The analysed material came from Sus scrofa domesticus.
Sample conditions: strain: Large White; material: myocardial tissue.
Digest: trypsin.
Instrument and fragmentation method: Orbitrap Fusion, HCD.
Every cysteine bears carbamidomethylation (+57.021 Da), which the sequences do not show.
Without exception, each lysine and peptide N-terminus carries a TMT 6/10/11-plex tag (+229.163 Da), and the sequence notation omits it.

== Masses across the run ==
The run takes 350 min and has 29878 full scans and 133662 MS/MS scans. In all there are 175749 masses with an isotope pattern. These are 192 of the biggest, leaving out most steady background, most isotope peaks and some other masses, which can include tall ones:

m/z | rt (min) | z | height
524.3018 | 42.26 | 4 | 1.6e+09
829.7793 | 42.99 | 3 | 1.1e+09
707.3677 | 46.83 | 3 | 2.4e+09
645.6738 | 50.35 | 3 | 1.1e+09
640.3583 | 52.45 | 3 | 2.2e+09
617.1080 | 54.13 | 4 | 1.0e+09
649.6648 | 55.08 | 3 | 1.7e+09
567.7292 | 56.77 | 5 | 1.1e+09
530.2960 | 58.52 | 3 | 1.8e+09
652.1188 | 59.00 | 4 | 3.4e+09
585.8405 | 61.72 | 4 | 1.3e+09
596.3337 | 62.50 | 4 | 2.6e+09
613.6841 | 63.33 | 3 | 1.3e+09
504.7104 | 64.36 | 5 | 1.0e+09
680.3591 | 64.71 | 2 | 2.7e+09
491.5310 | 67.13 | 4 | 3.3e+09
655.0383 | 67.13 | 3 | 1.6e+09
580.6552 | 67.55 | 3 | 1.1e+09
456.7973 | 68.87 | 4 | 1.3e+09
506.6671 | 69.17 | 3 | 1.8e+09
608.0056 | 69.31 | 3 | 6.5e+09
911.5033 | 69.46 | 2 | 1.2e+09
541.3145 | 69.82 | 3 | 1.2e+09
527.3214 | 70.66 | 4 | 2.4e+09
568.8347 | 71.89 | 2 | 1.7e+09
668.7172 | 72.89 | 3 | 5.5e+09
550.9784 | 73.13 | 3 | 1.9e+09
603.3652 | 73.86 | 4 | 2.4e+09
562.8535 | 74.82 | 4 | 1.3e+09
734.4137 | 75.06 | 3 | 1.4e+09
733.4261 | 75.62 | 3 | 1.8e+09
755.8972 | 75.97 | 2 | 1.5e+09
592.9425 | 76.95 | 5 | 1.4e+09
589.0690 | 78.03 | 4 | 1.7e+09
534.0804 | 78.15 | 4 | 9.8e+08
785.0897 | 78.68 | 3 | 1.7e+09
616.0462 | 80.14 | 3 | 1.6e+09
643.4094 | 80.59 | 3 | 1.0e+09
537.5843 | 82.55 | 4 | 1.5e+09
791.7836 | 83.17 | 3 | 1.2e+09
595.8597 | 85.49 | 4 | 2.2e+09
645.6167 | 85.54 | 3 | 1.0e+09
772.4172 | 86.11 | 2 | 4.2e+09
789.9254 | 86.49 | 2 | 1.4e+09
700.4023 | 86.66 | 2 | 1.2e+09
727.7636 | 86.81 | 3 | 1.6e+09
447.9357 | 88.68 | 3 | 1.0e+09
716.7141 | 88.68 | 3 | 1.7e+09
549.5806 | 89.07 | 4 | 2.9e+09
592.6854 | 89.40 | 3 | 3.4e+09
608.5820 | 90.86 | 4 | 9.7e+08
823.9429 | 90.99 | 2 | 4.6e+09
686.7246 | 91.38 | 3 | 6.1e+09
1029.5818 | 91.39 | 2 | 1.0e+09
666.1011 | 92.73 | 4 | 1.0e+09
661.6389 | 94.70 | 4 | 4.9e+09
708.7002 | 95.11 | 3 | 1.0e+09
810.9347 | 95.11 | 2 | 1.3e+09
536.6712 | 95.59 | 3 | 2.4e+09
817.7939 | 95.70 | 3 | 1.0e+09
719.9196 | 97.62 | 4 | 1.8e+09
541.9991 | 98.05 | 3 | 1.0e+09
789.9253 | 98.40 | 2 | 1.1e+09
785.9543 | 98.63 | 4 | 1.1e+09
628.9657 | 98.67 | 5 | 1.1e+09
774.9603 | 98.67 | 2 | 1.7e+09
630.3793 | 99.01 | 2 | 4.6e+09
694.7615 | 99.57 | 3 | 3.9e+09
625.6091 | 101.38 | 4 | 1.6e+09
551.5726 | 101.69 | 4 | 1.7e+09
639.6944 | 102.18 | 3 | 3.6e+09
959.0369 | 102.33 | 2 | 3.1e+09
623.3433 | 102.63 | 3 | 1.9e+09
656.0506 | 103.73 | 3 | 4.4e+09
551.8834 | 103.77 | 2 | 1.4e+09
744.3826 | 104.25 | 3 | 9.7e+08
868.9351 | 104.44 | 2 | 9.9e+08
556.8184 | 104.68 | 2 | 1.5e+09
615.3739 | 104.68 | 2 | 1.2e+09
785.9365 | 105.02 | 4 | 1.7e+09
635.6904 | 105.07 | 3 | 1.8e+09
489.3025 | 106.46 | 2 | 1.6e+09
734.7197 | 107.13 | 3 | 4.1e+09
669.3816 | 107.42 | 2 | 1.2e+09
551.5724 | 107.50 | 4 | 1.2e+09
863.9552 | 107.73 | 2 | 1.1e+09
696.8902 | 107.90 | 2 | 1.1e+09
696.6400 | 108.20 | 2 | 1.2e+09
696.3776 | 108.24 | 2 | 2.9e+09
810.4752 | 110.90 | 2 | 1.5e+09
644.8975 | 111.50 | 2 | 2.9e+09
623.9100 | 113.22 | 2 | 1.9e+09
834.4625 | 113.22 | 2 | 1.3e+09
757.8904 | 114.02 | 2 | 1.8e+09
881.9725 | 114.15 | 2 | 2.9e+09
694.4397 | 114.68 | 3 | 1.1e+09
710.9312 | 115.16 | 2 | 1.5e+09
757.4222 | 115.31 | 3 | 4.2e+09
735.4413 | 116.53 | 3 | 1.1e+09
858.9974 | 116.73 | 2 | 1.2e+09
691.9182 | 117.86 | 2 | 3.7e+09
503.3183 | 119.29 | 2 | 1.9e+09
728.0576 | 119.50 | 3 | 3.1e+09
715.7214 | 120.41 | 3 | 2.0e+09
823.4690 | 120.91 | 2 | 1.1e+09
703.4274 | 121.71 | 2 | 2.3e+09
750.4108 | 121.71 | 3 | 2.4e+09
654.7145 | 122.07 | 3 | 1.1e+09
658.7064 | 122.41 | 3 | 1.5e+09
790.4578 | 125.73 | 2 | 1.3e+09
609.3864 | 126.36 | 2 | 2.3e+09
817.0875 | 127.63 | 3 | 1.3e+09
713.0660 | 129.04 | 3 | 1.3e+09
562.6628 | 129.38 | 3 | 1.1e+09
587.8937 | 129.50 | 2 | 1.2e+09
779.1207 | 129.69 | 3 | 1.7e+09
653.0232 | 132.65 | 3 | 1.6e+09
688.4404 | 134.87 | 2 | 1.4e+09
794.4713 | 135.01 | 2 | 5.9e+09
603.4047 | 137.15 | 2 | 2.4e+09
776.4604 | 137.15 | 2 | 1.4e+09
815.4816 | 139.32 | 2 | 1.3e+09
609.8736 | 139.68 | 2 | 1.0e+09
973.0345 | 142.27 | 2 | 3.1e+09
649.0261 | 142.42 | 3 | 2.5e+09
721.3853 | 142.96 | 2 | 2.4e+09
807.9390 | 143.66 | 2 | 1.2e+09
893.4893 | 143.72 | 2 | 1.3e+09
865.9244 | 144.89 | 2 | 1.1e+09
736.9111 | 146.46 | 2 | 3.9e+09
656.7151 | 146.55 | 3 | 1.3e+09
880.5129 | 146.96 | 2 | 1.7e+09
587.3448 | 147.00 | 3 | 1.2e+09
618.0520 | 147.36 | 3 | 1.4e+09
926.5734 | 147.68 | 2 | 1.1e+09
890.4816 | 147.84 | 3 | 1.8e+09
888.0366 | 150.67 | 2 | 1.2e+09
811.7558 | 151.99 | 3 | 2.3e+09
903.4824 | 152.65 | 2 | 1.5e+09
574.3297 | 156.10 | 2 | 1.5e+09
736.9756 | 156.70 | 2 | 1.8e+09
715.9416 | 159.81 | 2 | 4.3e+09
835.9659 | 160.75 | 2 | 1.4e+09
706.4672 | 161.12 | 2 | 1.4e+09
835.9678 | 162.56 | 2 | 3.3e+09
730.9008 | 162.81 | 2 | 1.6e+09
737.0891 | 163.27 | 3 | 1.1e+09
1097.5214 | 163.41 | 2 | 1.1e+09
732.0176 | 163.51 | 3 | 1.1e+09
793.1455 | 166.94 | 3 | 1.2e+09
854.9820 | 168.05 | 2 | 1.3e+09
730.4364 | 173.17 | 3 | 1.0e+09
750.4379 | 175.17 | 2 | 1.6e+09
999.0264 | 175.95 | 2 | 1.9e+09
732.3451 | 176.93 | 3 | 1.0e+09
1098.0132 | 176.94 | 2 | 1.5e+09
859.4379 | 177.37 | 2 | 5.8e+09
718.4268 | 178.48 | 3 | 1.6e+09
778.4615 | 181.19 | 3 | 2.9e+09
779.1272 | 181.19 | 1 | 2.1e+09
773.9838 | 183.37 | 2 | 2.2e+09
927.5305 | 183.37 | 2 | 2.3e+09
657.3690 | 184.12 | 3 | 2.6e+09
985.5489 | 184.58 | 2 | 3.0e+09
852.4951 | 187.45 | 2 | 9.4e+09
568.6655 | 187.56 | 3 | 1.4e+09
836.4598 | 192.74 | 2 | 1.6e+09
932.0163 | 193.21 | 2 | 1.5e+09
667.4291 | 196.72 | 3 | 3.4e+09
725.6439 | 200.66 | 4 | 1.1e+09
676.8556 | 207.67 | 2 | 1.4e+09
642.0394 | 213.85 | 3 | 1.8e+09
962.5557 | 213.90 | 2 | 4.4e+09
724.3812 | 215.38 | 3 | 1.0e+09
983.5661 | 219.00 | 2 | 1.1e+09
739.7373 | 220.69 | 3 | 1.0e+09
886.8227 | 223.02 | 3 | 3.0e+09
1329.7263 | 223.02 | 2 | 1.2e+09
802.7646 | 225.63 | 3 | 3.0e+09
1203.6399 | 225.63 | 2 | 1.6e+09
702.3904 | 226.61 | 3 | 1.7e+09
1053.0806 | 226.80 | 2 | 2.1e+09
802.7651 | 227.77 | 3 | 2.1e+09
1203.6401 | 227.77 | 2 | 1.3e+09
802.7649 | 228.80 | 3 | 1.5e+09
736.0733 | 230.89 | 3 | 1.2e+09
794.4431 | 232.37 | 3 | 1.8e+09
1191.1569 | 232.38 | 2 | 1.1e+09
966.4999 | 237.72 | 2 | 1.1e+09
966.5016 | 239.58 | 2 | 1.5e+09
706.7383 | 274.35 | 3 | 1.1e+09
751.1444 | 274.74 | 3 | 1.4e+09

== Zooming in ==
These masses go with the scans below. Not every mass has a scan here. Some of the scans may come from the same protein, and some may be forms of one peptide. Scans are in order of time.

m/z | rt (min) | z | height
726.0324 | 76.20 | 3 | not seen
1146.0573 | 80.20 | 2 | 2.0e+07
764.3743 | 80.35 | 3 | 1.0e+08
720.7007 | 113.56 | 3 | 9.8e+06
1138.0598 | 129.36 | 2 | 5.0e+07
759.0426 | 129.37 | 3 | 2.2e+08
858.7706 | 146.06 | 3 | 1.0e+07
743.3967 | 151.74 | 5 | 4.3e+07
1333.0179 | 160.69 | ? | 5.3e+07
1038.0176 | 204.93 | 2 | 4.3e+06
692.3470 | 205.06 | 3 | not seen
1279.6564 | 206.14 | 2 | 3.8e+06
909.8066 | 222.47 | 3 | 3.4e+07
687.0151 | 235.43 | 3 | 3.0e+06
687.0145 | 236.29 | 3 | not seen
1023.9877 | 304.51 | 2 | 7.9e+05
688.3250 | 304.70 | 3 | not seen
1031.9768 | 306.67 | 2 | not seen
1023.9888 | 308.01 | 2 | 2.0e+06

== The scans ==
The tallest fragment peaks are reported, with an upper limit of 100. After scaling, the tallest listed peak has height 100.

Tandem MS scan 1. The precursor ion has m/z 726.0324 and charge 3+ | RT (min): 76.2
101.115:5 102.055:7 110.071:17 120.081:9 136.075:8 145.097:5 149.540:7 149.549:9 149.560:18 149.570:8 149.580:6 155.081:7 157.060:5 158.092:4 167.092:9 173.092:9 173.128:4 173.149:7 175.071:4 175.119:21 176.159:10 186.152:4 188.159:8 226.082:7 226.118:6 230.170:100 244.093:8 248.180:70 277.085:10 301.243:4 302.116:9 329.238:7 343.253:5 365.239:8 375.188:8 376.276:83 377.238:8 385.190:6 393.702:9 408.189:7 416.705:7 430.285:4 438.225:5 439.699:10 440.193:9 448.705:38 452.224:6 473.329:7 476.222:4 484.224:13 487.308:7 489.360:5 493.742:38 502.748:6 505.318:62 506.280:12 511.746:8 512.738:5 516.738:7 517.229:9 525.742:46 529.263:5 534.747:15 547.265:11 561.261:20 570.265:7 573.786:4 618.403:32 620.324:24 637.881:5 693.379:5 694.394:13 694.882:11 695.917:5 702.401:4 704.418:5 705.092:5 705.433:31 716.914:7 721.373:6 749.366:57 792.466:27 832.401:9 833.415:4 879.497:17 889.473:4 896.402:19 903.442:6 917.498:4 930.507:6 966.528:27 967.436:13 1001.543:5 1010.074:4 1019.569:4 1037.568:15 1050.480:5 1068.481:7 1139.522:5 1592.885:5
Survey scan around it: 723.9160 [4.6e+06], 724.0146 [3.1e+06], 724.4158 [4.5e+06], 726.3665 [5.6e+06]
Plausible peptides:
1) FENEM[Oxidation]ATAASSSSLEK (0.99)
Source protein: Actin, alpha skeletal muscle (ACTA1, P68137)
Assigned peaks: 102.055 -> imm(E), 120.081 -> imm(F), 230.170 -> tag ion, 375.188 -> int(SSSL), 376.276 -> y1, 377.238 -> b1, 487.308 -> y2-H2O, 505.318 -> y2, 506.280 -> b2, 618.403 -> y3, 620.324 -> b3, 705.433 -> y4, 721.373 -> a4, 749.366 -> b4, 792.466 -> y5, 832.401 -> b5-CH4SO, 879.497 -> y6, 896.402 -> b5, 903.442 -> b6-CH4SO, 966.528 -> y7, 967.436 -> b6, 1037.568 -> y8, 1050.480 -> b7-H2O, 1068.481 -> b7, 1139.522 -> b8

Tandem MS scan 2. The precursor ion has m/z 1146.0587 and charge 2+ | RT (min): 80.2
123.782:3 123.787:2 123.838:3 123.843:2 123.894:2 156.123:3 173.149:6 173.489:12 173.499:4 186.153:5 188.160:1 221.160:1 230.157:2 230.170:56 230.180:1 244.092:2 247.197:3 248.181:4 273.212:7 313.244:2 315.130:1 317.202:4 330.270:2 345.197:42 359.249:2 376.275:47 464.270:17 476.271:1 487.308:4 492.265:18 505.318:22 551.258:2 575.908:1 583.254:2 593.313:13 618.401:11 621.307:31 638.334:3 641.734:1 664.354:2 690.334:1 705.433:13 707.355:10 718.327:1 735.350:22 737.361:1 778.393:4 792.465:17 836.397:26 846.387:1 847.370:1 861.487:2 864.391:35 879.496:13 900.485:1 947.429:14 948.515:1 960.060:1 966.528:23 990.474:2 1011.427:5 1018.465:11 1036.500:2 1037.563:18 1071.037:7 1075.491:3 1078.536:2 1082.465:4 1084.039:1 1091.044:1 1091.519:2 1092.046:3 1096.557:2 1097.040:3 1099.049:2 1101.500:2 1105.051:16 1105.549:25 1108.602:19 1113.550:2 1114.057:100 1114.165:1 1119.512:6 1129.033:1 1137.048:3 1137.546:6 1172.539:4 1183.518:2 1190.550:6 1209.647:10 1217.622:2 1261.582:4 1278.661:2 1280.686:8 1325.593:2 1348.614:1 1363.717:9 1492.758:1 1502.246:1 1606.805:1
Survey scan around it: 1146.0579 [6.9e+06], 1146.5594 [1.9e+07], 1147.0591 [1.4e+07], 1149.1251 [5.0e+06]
Relative to scan 1, this peptide measures about 115.03 Da heavier. The peaks in common include that scan's y1, y2, y3, y4, y5, y6, y7 and y8. Shifted by that mass: scan 1's b1 to 492.265 (b2 here), b2 to 621.307 (b3 here), b3 to 735.350 (b4 here), b4 to 864.391 (b5 here), b5 to 1011.427 (b6 here).
Plausible peptides:
1) DFENEM[Oxidation]ATAASSSSLEK (0.99)
Source protein: Actin, alpha skeletal muscle (ACTA1, P68137)
Assigned peaks: 230.170 -> tag ion, 244.092 -> int(EN), 317.202 -> a1, 345.197 -> b1, 359.249 -> y1-NH3, 376.275 -> y1, 464.270 -> a2, 487.308 -> y2-H2O, 492.265 -> b2, 505.318 -> y2, 593.313 -> a3, 618.401 -> y3, 621.307 -> b3, 705.433 -> y4, 707.355 -> a4, 718.327 -> b4-NH3, 735.350 -> b4, 792.465 -> y5, 836.397 -> a5, 846.387 -> b5-H2O, 847.370 -> b5-NH3, 861.487 -> y6-H2O, 864.391 -> b5, 879.496 -> y6, 947.429 -> b6-CH4SO, 948.515 -> y7-H2O, 966.528 -> y7, 1011.427 -> b6, 1018.465 -> b7-CH4SO, 1037.563 -> y8, 1082.465 -> b7, 1108.602 -> y9, 1114.057 -> p-CH4SO^2, 1119.512 -> b8-CH4SO, 1137.048 -> p-H2O^2, 1137.546 -> p-NH3^2, 1183.518 -> b8, 1190.550 -> b9-CH4SO, 1209.647 -> y10, 1261.582 -> b10-CH4SO, 1280.686 -> y11, 1325.593 -> b10, 1348.614 -> b11-CH4SO, 1363.717 -> y12-CH4SO, 1492.758 -> y13-CH4SO, 1606.805 -> y14-CH4SO

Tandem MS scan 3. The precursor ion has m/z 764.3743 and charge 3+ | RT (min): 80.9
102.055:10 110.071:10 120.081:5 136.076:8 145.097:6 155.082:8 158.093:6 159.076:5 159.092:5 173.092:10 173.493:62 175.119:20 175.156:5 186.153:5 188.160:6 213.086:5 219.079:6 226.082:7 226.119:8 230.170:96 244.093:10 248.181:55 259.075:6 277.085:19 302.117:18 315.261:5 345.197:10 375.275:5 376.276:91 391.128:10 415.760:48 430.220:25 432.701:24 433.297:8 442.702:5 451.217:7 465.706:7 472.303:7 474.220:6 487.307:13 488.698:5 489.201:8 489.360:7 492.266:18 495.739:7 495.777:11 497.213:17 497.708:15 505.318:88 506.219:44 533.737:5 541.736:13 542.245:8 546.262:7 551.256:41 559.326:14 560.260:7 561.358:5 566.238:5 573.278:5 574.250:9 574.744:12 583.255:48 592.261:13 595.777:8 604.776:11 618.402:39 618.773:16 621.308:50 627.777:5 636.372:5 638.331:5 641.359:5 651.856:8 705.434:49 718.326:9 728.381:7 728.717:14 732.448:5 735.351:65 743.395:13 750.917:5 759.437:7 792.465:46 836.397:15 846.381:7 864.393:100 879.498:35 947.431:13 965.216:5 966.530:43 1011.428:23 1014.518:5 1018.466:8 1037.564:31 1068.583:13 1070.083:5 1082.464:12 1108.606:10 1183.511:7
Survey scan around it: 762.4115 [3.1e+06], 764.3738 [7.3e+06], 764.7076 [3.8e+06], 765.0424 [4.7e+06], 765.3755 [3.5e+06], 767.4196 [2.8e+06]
The same neutral mass as scan 2, in a different charge state. Recurring here: scan 2's y2, y3, y4, y5, y6, y7, y8 and y9.
Plausible peptides:
1) DFENEM[Oxidation]ATAASSSSLEK (0.99)
Source protein: Actin, alpha skeletal muscle (ACTA1, P68137)
Assigned peaks: 102.055 -> imm(E), 120.081 -> imm(F), 145.097 -> int(AT-CO), 155.082 -> int(AT-H2O), 159.076 -> int(AS), 173.092 -> int(AT), 219.079 -> int(M[Oxidation]A), 226.082 -> int(EN-H2O), 230.170 -> tag ion, 244.093 -> int(EN), 259.075 -> int(EM[Oxidation]-H2O), 277.085 -> int(EM[Oxidation]), 345.197 -> b1, 376.276 -> y1, 391.128 -> int(NEM[Oxidation]), 487.307 -> y2-H2O, 492.266 -> b2, 505.318 -> y2, 618.402 -> y3, 621.308 -> b3, 705.434 -> y4, 718.326 -> b4-NH3, 735.351 -> b4, 792.465 -> y5, 836.397 -> a5, 846.381 -> b5-H2O, 864.393 -> b5, 879.498 -> y6, 947.431 -> b6-CH4SO, 966.530 -> y7, 1011.428 -> b6, 1018.466 -> b7-CH4SO, 1037.564 -> y8, 1082.464 -> b7, 1108.606 -> y9, 1183.511 -> b8

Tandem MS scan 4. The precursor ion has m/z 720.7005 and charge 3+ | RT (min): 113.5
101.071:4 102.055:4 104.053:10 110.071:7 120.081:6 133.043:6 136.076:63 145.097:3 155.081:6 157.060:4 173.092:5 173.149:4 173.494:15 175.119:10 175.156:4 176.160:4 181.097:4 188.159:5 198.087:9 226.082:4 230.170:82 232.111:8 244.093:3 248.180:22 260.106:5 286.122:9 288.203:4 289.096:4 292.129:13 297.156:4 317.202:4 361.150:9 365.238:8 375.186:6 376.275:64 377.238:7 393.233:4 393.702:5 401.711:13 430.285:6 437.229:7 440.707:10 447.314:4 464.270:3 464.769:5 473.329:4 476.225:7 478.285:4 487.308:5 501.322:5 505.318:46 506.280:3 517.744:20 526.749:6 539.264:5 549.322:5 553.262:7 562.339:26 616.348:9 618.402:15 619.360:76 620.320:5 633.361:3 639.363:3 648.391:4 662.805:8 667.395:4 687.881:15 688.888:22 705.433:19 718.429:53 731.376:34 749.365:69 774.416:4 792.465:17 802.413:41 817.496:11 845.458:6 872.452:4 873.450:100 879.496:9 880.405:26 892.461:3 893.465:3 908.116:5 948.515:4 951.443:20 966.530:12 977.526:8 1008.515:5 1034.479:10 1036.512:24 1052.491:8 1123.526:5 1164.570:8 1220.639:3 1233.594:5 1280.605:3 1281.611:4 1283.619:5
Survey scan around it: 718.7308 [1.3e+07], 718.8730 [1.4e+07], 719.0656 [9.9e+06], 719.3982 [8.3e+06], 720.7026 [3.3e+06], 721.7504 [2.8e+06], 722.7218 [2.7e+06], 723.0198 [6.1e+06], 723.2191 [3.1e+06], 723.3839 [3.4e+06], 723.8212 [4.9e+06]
Compared with scan 1, this peptide measures about 16.00 Da lighter. Shared peaks include that scan's b4, y1, y2, y3, y4, y5, y6 and y7. Shifted by that mass: that scan's b5 to 880.405, b6 to 951.443, b7 to 1052.491, b8 to 1123.526.
Plausible peptides:
1) FENEMATAASSSSLEK (0.99)
Source protein: Actin, alpha skeletal muscle (ACTA1, P68137)
Assigned peaks: 102.055 -> imm(E), 104.053 -> imm(M), 120.081 -> imm(F), 230.170 -> tag ion, 375.186 -> int(SSSL), 376.275 -> y1, 377.238 -> b1, 478.285 -> a2, 487.308 -> y2-H2O, 505.318 -> y2, 506.280 -> b2, 618.402 -> y3, 620.320 -> b3, 705.433 -> y4, 749.365 -> b4, 792.465 -> y5, 879.496 -> y6, 880.405 -> b5, 948.515 -> y7-H2O, 951.443 -> b6, 966.530 -> y7, 1034.479 -> b7-H2O, 1052.491 -> b7, 1123.526 -> b8

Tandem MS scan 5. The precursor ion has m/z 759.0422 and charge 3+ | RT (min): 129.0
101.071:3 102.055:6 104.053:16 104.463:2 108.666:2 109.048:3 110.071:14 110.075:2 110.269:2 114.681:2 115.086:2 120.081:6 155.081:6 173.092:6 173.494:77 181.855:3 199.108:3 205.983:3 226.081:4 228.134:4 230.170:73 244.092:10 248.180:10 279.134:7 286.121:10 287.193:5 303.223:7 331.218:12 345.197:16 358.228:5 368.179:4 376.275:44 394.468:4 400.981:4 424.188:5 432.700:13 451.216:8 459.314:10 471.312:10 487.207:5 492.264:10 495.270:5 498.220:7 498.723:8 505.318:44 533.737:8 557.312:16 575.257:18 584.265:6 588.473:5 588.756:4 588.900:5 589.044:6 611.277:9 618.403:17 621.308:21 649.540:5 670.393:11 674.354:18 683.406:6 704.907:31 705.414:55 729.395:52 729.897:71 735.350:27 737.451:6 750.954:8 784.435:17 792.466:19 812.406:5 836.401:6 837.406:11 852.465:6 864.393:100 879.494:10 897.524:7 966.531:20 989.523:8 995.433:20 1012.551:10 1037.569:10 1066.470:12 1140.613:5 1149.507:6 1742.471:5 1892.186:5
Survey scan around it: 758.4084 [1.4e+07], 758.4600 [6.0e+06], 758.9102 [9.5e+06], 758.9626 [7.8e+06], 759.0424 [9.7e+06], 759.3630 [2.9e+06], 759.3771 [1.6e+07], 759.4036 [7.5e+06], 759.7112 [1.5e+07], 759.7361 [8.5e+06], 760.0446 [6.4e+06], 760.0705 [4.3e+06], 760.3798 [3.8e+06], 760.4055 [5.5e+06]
Compared with scan 3, this peptide measures about 16.00 Da lighter. The peaks in common include that scan's b5, y1, y2, y3, y5, y6, y7 and y8. Shifted by that mass: that scan's b6 to 995.433, b7 to 1066.470.
Plausible peptides:
1) DFENEMATAASSSSLEK (0.99)
Source protein: Actin, alpha skeletal muscle (ACTA1, P68137)
Assigned peaks: 102.055 -> imm(E), 104.053 -> imm(M), 120.081 -> imm(F), 230.170 -> tag ion, 345.197 -> b1, 376.275 -> y1, 492.264 -> b2, 505.318 -> y2, 618.403 -> y3, 621.308 -> b3, 735.350 -> b4, 792.466 -> y5, 836.401 -> a5, 864.393 -> b5, 879.494 -> y6, 966.531 -> y7, 995.433 -> b6, 1037.569 -> y8, 1066.470 -> b7, 1149.507 -> b8-H2O

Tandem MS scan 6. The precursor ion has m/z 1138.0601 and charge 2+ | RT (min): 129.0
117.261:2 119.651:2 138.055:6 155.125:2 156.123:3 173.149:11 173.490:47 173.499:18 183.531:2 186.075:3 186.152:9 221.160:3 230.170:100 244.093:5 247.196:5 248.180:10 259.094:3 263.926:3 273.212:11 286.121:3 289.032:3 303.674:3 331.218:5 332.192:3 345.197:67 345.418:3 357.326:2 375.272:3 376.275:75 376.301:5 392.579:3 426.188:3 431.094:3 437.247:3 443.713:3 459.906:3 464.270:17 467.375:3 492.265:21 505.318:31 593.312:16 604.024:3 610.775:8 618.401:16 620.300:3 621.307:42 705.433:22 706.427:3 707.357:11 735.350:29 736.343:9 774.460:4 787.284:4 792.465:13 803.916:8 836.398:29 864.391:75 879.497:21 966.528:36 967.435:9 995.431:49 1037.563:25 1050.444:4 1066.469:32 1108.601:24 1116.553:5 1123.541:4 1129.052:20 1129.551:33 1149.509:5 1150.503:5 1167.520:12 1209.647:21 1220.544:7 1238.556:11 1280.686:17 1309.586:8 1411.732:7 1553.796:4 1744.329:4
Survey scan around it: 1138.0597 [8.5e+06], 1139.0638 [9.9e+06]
The same neutral mass as scan 5, in a different charge state and at about the same time. The peaks in common include that scan's b7, y1, y2, y3, y5, y6, y7 and y8.
Plausible peptides:
1) DFENEMATAASSSSLEK (0.99)
Source protein: Actin, alpha skeletal muscle (ACTA1, P68137)
Assigned peaks: 230.170 -> tag ion, 244.093 -> int(EN), 345.197 -> b1, 376.275 -> y1, 464.270 -> a2, 492.265 -> b2, 505.318 -> y2, 593.312 -> a3, 618.401 -> y3, 621.307 -> b3, 705.433 -> y4, 707.357 -> a4, 735.350 -> b4, 774.460 -> y5-H2O, 792.465 -> y5, 836.398 -> a5, 864.391 -> b5, 879.497 -> y6, 966.528 -> y7, 967.435 -> a6, 995.431 -> b6, 1037.563 -> y8, 1066.469 -> b7, 1108.601 -> y9, 1129.052 -> p-H2O^2, 1129.551 -> p-NH3^2, 1149.509 -> b8-H2O, 1150.503 -> b8-H2O M+1, 1167.520 -> b8, 1209.647 -> y10, 1220.544 -> b9-H2O, 1238.556 -> b9, 1280.686 -> y11, 1309.586 -> b10, 1411.732 -> y12

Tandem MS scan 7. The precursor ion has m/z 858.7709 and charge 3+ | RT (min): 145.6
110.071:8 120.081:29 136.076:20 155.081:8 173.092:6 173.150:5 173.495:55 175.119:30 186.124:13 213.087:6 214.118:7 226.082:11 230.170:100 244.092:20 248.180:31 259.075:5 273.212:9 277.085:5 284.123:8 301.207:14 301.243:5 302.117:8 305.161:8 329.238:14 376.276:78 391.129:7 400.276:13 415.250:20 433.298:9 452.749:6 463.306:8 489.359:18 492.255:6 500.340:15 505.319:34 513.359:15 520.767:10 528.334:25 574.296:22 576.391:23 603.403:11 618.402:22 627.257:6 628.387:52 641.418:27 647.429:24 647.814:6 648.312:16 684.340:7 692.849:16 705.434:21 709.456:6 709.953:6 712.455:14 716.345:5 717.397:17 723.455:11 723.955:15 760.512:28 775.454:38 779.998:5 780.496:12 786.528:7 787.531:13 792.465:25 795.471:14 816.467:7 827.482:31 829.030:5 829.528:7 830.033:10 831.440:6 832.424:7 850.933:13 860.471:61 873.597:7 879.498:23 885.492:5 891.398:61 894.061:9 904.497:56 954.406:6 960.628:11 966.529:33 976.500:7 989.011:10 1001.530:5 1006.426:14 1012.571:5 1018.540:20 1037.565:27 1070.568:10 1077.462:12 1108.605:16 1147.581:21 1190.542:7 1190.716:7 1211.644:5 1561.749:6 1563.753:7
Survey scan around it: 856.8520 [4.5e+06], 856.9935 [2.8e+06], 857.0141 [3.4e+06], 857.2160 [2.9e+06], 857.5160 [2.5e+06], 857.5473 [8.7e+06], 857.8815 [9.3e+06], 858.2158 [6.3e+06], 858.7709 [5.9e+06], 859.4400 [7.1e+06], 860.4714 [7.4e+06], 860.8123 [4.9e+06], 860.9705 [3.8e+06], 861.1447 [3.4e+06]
Compared with scan 2, this peptide measures about 283.19 Da heavier. Recurring here: scan 2's y2, y3, y4, y5, y6, y7, y8 and y9. Moved by the same mass: that scan's b1 to 628.387 (b4 here), b2 to 775.454 (b5 here), b3 to 904.497 (b6 here), b4 to 1018.540 (b7 here), b5 to 1147.581 (b8 here).
Plausible peptides:
1) VALDFENEM[Oxidation]ATAASSSSLEK (0.99)
Source protein: Actin, alpha skeletal muscle (ACTA1, P68137)
Assigned peaks: 120.081 -> imm(F), 230.170 -> tag ion, 301.243 -> a1, 329.238 -> b1, 376.276 -> y1, 391.129 -> int(NEM[Oxidation]), 400.276 -> b2, 505.319 -> y2, 513.359 -> b3, 618.402 -> y3, 628.387 -> b4, 705.434 -> y4, 775.454 -> b5, 792.465 -> y5, 879.498 -> y6, 904.497 -> b6, 966.529 -> y7, 1018.540 -> b7, 1037.565 -> y8, 1108.605 -> y9, 1147.581 -> b8

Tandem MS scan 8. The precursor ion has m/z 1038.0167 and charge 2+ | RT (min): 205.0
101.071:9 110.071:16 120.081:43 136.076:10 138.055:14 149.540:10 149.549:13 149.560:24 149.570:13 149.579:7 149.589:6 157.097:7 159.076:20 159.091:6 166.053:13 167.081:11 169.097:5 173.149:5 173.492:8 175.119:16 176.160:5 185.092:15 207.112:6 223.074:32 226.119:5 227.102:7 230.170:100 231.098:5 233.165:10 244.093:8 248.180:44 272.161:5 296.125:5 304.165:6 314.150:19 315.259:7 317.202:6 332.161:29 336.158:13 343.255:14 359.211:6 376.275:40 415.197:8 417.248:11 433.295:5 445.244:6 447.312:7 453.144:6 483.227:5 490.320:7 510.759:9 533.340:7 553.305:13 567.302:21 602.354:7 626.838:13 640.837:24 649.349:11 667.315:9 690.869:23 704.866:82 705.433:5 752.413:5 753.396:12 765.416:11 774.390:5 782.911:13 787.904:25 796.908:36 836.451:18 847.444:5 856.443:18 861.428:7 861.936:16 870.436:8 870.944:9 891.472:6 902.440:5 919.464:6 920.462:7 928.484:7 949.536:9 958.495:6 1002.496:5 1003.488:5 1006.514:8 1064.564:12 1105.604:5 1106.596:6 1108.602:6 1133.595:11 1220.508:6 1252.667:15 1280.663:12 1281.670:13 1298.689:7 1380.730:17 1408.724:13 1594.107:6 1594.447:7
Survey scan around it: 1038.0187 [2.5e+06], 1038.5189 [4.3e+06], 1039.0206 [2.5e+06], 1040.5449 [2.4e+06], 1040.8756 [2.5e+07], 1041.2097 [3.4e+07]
Plausible peptides:
1) FRCPETLFQPSFIGM[Oxidation] (0.99)
Source protein: Actin, alpha skeletal muscle (ACTA1, P68137)
Assigned peaks: 101.071 -> imm(Q), 120.081 -> imm(F), 159.076 -> y2-CH4SO, 166.053 -> y1, 223.074 -> y2, 230.170 -> tag ion, 272.161 -> y3-CH4SO, 314.150 -> int(PSF-H2O), 332.161 -> int(PSF), 336.158 -> y3, 445.244 -> int(PSFI), 483.227 -> y4, 533.340 -> b2, 567.302 -> b7^2, 640.837 -> b8^2, 667.315 -> y6, 704.866 -> b9^2, 753.396 -> b10^2, 787.904 -> b11-H2O^2, 796.908 -> b11^2, 861.936 -> b12-NH3^2, 870.436 -> b12^2, 870.944 -> b12^2 M+1, 891.472 -> a5, 902.440 -> b5-NH3, 919.464 -> b5, 920.462 -> b5 M+1, 1002.496 -> b6-H2O, 1003.488 -> b6-NH3, 1105.604 -> a7, 1133.595 -> b7, 1252.667 -> a8, 1280.663 -> b8, 1281.670 -> b8 M+1, 1380.730 -> a9, 1408.724 -> b9

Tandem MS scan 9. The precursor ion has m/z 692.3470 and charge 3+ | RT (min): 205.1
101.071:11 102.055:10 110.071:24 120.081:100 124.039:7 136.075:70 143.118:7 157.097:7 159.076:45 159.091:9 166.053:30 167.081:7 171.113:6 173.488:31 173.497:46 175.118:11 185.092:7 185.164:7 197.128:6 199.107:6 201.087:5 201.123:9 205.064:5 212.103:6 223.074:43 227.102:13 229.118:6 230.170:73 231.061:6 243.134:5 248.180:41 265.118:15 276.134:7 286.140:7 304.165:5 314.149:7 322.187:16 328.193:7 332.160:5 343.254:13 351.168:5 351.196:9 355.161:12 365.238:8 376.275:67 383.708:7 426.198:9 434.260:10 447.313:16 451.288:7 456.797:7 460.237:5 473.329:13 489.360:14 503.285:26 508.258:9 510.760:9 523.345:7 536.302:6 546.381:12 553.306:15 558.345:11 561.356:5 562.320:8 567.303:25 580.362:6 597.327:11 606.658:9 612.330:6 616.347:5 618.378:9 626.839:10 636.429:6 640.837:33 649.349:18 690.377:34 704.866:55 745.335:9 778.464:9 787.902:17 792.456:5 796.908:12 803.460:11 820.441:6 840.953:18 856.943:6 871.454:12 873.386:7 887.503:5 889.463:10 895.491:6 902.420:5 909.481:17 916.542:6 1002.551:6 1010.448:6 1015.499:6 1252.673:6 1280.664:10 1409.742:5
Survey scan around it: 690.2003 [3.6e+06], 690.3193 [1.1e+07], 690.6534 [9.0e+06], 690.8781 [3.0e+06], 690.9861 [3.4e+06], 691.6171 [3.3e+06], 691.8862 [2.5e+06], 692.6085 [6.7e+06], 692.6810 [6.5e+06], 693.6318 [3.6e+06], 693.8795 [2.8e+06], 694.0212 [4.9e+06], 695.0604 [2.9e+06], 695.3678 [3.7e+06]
The same neutral mass as scan 8, at another charge and at about the same time. The peaks in common include that scan's b7^2, b8, b8^2, b9^2, b11^2, y1 and y2.
Plausible peptides:
1) FRCPETLFQPSFIGM[Oxidation] (0.99)
Source protein: Actin, alpha skeletal muscle (ACTA1, P68137)
Assigned peaks: 101.071 -> imm(Q), 102.055 -> imm(E), 120.081 -> imm(F), 159.076 -> y2-CH4SO, 166.053 -> y1, 205.064 -> y2-H2O, 223.074 -> y2, 230.170 -> tag ion, 314.149 -> int(PSF-H2O), 332.160 -> int(PSF), 460.237 -> b5^2, 510.760 -> b6^2, 567.303 -> b7^2, 640.837 -> b8^2, 704.866 -> b9^2, 787.902 -> b11-H2O^2, 796.908 -> b11^2, 1252.673 -> a8, 1280.664 -> b8

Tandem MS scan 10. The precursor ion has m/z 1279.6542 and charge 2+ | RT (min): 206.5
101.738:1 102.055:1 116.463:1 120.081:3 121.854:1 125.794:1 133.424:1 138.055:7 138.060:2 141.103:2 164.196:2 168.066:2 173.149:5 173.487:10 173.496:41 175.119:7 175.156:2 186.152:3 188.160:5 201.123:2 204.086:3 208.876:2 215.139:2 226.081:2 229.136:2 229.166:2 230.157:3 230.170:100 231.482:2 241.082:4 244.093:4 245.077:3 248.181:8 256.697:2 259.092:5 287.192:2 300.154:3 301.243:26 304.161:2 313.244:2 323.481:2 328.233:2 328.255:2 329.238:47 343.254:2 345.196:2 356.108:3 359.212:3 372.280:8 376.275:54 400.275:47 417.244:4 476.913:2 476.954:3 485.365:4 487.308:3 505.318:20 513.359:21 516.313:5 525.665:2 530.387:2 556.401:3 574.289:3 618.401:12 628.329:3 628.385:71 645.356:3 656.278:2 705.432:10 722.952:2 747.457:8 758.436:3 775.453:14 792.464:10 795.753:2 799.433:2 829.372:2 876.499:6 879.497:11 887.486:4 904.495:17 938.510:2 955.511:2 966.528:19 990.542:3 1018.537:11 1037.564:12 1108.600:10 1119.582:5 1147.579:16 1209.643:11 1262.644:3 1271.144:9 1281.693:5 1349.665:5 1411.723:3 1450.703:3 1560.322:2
Relative to scan 7, this peptide measures about 16.00 Da lighter. The peaks in common include scan 7's y2, y3, y4, y5, y6, y7, y8 and y9.
Plausible peptides:
1) VALDFENEMATAASSSSLEK (0.99)
Source protein: Actin, alpha skeletal muscle (ACTA1, P68137)
Assigned peaks: 102.055 -> imm(E), 120.081 -> imm(F), 201.123 -> int(SL), 226.081 -> int(EN-H2O), 230.170 -> tag ion, 244.093 -> int(EN), 300.154 -> int(ALD), 301.243 -> a1, 329.238 -> b1, 372.280 -> a2, 376.275 -> y1, 400.275 -> b2, 485.365 -> a3, 487.308 -> y2-H2O, 505.318 -> y2, 513.359 -> b3, 618.401 -> y3, 628.385 -> b4, 705.432 -> y4, 747.457 -> a5, 775.453 -> b5, 792.464 -> y5, 876.499 -> a6, 879.497 -> y6, 904.495 -> b6, 966.528 -> y7, 990.542 -> a7, 1018.537 -> b7, 1037.564 -> y8, 1108.600 -> y9, 1119.582 -> a8, 1147.579 -> b8, 1209.643 -> y10, 1271.144 -> p-NH3^2, 1349.665 -> b10, 1411.723 -> y12, 1450.703 -> b11

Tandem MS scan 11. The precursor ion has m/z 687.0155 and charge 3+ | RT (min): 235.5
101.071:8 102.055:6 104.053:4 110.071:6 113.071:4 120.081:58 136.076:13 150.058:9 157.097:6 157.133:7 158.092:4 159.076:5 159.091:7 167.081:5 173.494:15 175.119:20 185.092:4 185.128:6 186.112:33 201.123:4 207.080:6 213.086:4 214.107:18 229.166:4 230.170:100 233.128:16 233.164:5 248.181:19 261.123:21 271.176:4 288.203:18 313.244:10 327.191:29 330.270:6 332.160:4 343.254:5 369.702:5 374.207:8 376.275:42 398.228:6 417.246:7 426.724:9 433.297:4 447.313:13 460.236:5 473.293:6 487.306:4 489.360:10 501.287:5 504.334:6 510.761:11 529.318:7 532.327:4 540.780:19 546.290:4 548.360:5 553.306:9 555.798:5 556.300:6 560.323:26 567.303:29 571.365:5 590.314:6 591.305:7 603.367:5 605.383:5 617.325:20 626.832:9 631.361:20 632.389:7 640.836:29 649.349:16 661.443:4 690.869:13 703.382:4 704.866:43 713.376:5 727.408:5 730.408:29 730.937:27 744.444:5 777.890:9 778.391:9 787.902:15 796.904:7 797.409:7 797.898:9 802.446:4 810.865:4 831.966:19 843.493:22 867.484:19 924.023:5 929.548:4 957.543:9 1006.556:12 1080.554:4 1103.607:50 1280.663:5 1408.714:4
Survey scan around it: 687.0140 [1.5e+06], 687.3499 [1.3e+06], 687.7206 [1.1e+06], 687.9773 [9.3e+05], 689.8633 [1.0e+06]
Compared with scan 8, this peptide measures about 15.99 Da lighter. The peaks in common include scan 8's b7^2, b8, b8^2, b9, b9^2 and b11^2. Shifted by that mass: scan 8's y1 to 150.058, y2 to 207.080.
Plausible peptides:
1) FRCPETLFQPSFIGM (0.99)
Source protein: Actin, alpha skeletal muscle (ACTA1, P68137)
Assigned peaks: 101.071 -> imm(Q), 102.055 -> imm(E), 104.053 -> imm(M), 120.081 -> imm(F), 150.058 -> y1, 207.080 -> y2, 230.170 -> tag ion, 460.236 -> b5^2, 510.761 -> b6^2, 567.303 -> b7^2, 640.836 -> b8^2, 704.866 -> b9^2, 787.902 -> b11-H2O^2, 796.904 -> b11^2, 797.409 -> b11^2 M+1, 1280.663 -> b8, 1408.714 -> b9

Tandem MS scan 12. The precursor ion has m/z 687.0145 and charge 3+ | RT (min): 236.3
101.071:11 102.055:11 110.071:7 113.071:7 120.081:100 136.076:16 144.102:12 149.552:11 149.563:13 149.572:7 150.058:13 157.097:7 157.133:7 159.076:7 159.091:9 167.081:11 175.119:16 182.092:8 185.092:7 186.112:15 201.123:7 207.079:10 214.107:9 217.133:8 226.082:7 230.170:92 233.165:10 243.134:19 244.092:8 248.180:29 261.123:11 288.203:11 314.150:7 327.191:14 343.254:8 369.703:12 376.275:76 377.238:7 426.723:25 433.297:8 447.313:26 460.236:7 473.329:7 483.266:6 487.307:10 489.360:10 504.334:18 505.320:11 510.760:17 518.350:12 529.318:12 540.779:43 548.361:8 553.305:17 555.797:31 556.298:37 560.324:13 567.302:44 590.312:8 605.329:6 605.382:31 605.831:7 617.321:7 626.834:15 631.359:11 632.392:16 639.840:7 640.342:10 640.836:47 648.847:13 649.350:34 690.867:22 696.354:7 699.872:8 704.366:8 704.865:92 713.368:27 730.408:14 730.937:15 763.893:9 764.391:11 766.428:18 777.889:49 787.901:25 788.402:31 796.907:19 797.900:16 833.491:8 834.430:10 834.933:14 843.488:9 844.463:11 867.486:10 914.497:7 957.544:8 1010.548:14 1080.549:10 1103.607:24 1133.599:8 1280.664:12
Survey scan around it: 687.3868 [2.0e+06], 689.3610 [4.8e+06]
The same precursor as scan 11. Shared peaks include scan 11's b6^2, b7^2, b8, b8^2, b9^2, b11^2, y1 and y2.
Plausible peptides:
1) FRCPETLFQPSFIGM (0.99)
Source protein: Actin, alpha skeletal muscle (ACTA1, P68137)
Assigned peaks: 101.071 -> imm(Q), 102.055 -> imm(E), 120.081 -> imm(F), 150.058 -> y1, 207.079 -> y2, 230.170 -> tag ion, 377.238 -> b1, 460.236 -> b5^2, 510.760 -> b6^2, 567.302 -> b7^2, 640.836 -> b8^2, 696.354 -> b9-NH3^2, 704.865 -> b9^2, 787.901 -> b11-H2O^2, 788.402 -> b11-H2O^2 M+1, 796.907 -> b11^2, 1133.599 -> b7, 1280.664 -> b8

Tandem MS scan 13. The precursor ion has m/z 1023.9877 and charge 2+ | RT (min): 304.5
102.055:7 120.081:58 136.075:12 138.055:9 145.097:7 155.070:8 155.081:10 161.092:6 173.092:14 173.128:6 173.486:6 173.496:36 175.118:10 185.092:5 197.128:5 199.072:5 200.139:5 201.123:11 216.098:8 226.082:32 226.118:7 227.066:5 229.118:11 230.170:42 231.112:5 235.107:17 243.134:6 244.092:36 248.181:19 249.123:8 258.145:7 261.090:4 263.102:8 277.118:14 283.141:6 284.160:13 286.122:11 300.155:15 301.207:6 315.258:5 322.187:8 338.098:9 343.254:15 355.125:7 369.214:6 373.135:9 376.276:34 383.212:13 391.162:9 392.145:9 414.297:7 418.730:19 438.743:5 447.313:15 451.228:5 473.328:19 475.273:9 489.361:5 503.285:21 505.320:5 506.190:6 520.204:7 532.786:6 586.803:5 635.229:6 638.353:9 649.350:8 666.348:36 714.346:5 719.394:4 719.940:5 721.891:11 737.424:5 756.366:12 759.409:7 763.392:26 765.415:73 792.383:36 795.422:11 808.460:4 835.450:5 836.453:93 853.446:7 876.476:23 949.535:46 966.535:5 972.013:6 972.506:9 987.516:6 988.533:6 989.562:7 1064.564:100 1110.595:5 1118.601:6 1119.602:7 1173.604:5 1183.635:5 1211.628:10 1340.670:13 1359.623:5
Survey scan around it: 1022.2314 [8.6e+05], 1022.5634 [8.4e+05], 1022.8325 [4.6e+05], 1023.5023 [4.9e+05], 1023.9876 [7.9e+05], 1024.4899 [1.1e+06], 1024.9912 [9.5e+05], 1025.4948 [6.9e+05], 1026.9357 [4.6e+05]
Plausible peptides:
1) LCYVALDFENEMATAA (0.99)
Source protein: Actin, alpha skeletal muscle (ACTA1, P68137)
Assigned peaks: 102.055 -> imm(E), 120.081 -> imm(F), 136.075 -> imm(Y), 161.092 -> y2, 230.170 -> tag ion, 300.155 -> int(ALD), 315.258 -> a1, 343.254 -> b1, 355.125 -> int(ENE-H2O), 373.135 -> int(ENE), 391.162 -> int(FEN), 392.145 -> int(DFE), 503.285 -> b2, 506.190 -> int(DFEN), 520.204 -> int(FENE), 638.353 -> a3, 666.348 -> b3, 737.424 -> a4, 765.415 -> b4, 808.460 -> a5, 836.453 -> b5, 949.535 -> b6, 1064.564 -> b7, 1183.635 -> a8, 1211.628 -> b8, 1340.670 -> b9

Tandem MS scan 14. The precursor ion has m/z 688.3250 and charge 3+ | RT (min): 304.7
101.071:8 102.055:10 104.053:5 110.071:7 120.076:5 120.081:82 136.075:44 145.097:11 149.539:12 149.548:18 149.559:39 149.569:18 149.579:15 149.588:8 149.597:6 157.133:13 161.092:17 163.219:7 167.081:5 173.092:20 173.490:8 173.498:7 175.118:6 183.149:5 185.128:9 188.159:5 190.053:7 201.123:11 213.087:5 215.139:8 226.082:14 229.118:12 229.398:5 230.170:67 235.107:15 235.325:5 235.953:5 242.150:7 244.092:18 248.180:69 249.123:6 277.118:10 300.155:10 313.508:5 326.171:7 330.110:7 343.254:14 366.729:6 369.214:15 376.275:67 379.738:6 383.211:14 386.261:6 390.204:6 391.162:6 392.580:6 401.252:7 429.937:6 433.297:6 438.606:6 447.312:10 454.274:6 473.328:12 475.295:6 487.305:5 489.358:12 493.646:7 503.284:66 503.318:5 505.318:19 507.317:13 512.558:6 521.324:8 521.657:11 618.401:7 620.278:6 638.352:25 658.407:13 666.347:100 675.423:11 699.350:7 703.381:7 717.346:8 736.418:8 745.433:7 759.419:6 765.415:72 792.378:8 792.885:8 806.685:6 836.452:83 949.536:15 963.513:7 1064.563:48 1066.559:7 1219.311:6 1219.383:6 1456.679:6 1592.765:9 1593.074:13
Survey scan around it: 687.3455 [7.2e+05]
Relative to scan 13, the neutral mass is about 15.99 Da heavier. Shared peaks include scan 13's b1, b2, b3, b4, b5, b6, b7 and y2.
Plausible peptides:
1) LCYVALDFENEM[Oxidation]ATAA (0.99)
Source protein: Actin, alpha skeletal muscle (ACTA1, P68137)
Assigned peaks: 102.055 -> imm(E), 104.053 -> imm(M), 120.081 -> imm(F), 136.075 -> imm(Y), 161.092 -> y2, 230.170 -> tag ion, 300.155 -> int(ALD), 343.254 -> b1, 391.162 -> int(FEN), 503.284 -> b2, 638.352 -> a3, 666.347 -> b3, 765.415 -> b4, 836.452 -> b5, 949.536 -> b6, 1064.563 -> b7

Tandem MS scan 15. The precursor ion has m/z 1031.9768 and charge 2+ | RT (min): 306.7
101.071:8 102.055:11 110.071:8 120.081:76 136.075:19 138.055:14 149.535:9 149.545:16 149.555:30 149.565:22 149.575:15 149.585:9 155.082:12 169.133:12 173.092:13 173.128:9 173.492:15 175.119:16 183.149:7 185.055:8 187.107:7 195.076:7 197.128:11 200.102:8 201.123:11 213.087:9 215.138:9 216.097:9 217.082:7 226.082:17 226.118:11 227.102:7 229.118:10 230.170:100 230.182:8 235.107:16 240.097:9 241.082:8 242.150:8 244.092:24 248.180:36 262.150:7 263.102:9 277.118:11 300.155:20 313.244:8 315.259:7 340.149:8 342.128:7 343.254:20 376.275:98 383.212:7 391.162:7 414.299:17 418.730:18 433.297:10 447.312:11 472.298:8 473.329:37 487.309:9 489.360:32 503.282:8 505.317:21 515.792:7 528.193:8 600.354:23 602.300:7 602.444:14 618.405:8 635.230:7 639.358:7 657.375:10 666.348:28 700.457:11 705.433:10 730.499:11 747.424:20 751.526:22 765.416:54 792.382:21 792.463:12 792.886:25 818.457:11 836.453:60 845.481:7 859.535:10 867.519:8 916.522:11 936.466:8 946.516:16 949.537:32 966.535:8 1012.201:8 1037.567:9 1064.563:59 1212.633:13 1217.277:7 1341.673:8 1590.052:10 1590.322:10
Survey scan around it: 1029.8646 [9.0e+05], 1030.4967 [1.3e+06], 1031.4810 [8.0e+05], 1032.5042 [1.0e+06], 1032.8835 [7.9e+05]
Same neutral mass as scan 14, at another charge, but 2 min later. The peaks in common include scan 14's b1, b2, b3, b4, b5, b6 and b7.
Plausible peptides:
1) LCYVALDFENEM[Oxidation]ATAA (0.50)
Source protein: Actin, alpha skeletal muscle (ACTA1, P68137), if the peptide is right
Assigned peaks: 102.055 -> imm(E), 120.081 -> imm(F), 136.075 -> imm(Y), 230.170 -> tag ion, 300.155 -> int(ALD), 315.259 -> a1, 343.254 -> b1, 391.162 -> int(FEN), 503.282 -> b2, 666.348 -> b3, 765.416 -> b4, 836.453 -> b5, 949.537 -> b6, 1064.563 -> b7

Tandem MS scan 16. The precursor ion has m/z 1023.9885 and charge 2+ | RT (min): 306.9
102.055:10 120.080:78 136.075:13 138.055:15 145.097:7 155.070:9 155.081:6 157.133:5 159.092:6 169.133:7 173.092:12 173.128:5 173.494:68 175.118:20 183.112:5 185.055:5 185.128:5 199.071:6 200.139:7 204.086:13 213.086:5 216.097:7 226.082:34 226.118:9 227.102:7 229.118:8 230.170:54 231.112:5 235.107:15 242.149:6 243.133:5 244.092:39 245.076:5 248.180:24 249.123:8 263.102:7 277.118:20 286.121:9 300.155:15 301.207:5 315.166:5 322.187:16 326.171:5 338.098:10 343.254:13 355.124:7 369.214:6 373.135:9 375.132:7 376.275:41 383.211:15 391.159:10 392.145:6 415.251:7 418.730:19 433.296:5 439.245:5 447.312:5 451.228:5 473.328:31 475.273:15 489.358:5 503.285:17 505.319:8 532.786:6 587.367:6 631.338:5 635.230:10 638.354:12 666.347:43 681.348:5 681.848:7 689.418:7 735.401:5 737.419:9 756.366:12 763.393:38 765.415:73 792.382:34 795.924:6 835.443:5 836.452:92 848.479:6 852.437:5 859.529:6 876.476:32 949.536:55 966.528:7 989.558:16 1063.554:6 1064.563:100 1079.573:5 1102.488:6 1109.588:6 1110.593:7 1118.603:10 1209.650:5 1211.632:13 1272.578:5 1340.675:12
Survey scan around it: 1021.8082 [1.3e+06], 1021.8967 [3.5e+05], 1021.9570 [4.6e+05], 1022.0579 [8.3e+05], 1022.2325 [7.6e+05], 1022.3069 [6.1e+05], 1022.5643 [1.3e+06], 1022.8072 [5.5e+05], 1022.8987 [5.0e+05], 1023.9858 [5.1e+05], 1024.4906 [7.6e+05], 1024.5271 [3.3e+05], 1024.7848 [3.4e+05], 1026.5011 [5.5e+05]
The same precursor as scan 13, but 2 min later. Shared peaks include scan 13's b2, b3, b4, b5, b6, b7, b8 and b9.
Plausible peptides:
1) LCYVALDFENEMATAA (0.99)
Source protein: Actin, alpha skeletal muscle (ACTA1, P68137)
Assigned peaks: 102.055 -> imm(E), 120.080 -> imm(F), 136.075 -> imm(Y), 230.170 -> tag ion, 300.155 -> int(ALD), 315.166 -> y4-H2O, 343.254 -> b1, 355.124 -> int(ENE-H2O), 373.135 -> int(ENE), 375.132 -> int(NEM), 391.159 -> int(FEN), 392.145 -> int(DFE), 503.285 -> b2, 638.354 -> a3, 666.347 -> b3, 737.419 -> a4, 765.415 -> b4, 836.452 -> b5, 949.536 -> b6, 1064.563 -> b7, 1211.632 -> b8, 1340.675 -> b9

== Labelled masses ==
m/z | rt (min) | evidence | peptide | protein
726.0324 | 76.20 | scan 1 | FENEM[Oxidation]ATAASSSSLEK | ACTA1
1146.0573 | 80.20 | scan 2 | DFENEM[Oxidation]ATAASSSSLEK | ACTA1
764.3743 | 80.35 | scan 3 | DFENEM[Oxidation]ATAASSSSLEK | ACTA1
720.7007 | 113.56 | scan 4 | FENEMATAASSSSLEK | ACTA1
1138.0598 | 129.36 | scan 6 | DFENEMATAASSSSLEK | ACTA1
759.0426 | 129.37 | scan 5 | DFENEMATAASSSSLEK | ACTA1
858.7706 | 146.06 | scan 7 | VALDFENEM[Oxidation]ATAASSSSLEK | ACTA1
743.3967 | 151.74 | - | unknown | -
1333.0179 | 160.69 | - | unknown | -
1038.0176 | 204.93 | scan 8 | FRCPETLFQPSFIGM[Oxidation] | ACTA1
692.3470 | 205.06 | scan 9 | FRCPETLFQPSFIGM[Oxidation] | ACTA1
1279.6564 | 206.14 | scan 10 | VALDFENEMATAASSSSLEK | ACTA1
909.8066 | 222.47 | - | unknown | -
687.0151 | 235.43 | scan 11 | FRCPETLFQPSFIGM | ACTA1
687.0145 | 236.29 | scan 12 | FRCPETLFQPSFIGM | ACTA1
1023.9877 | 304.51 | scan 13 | LCYVALDFENEMATAA | ACTA1
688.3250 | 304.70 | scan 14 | LCYVALDFENEM[Oxidation]ATAA | ACTA1
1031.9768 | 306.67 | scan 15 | LCYVALDFENEM[Oxidation]ATAA (uncertain) | ACTA1, if the peptide is right
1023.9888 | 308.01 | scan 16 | LCYVALDFENEMATAA | ACTA1

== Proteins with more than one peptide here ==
- Scans 1, 2, 3, 4, 5, 6, 7, 8, 9, 10, 11, 12, 13, 14 and 16: 5 peptides of Actin, alpha skeletal muscle (ACTA1, P68137). These scans cover residues 218-240 and 257-271 of its 377 residues. Scan 15 may belong here too.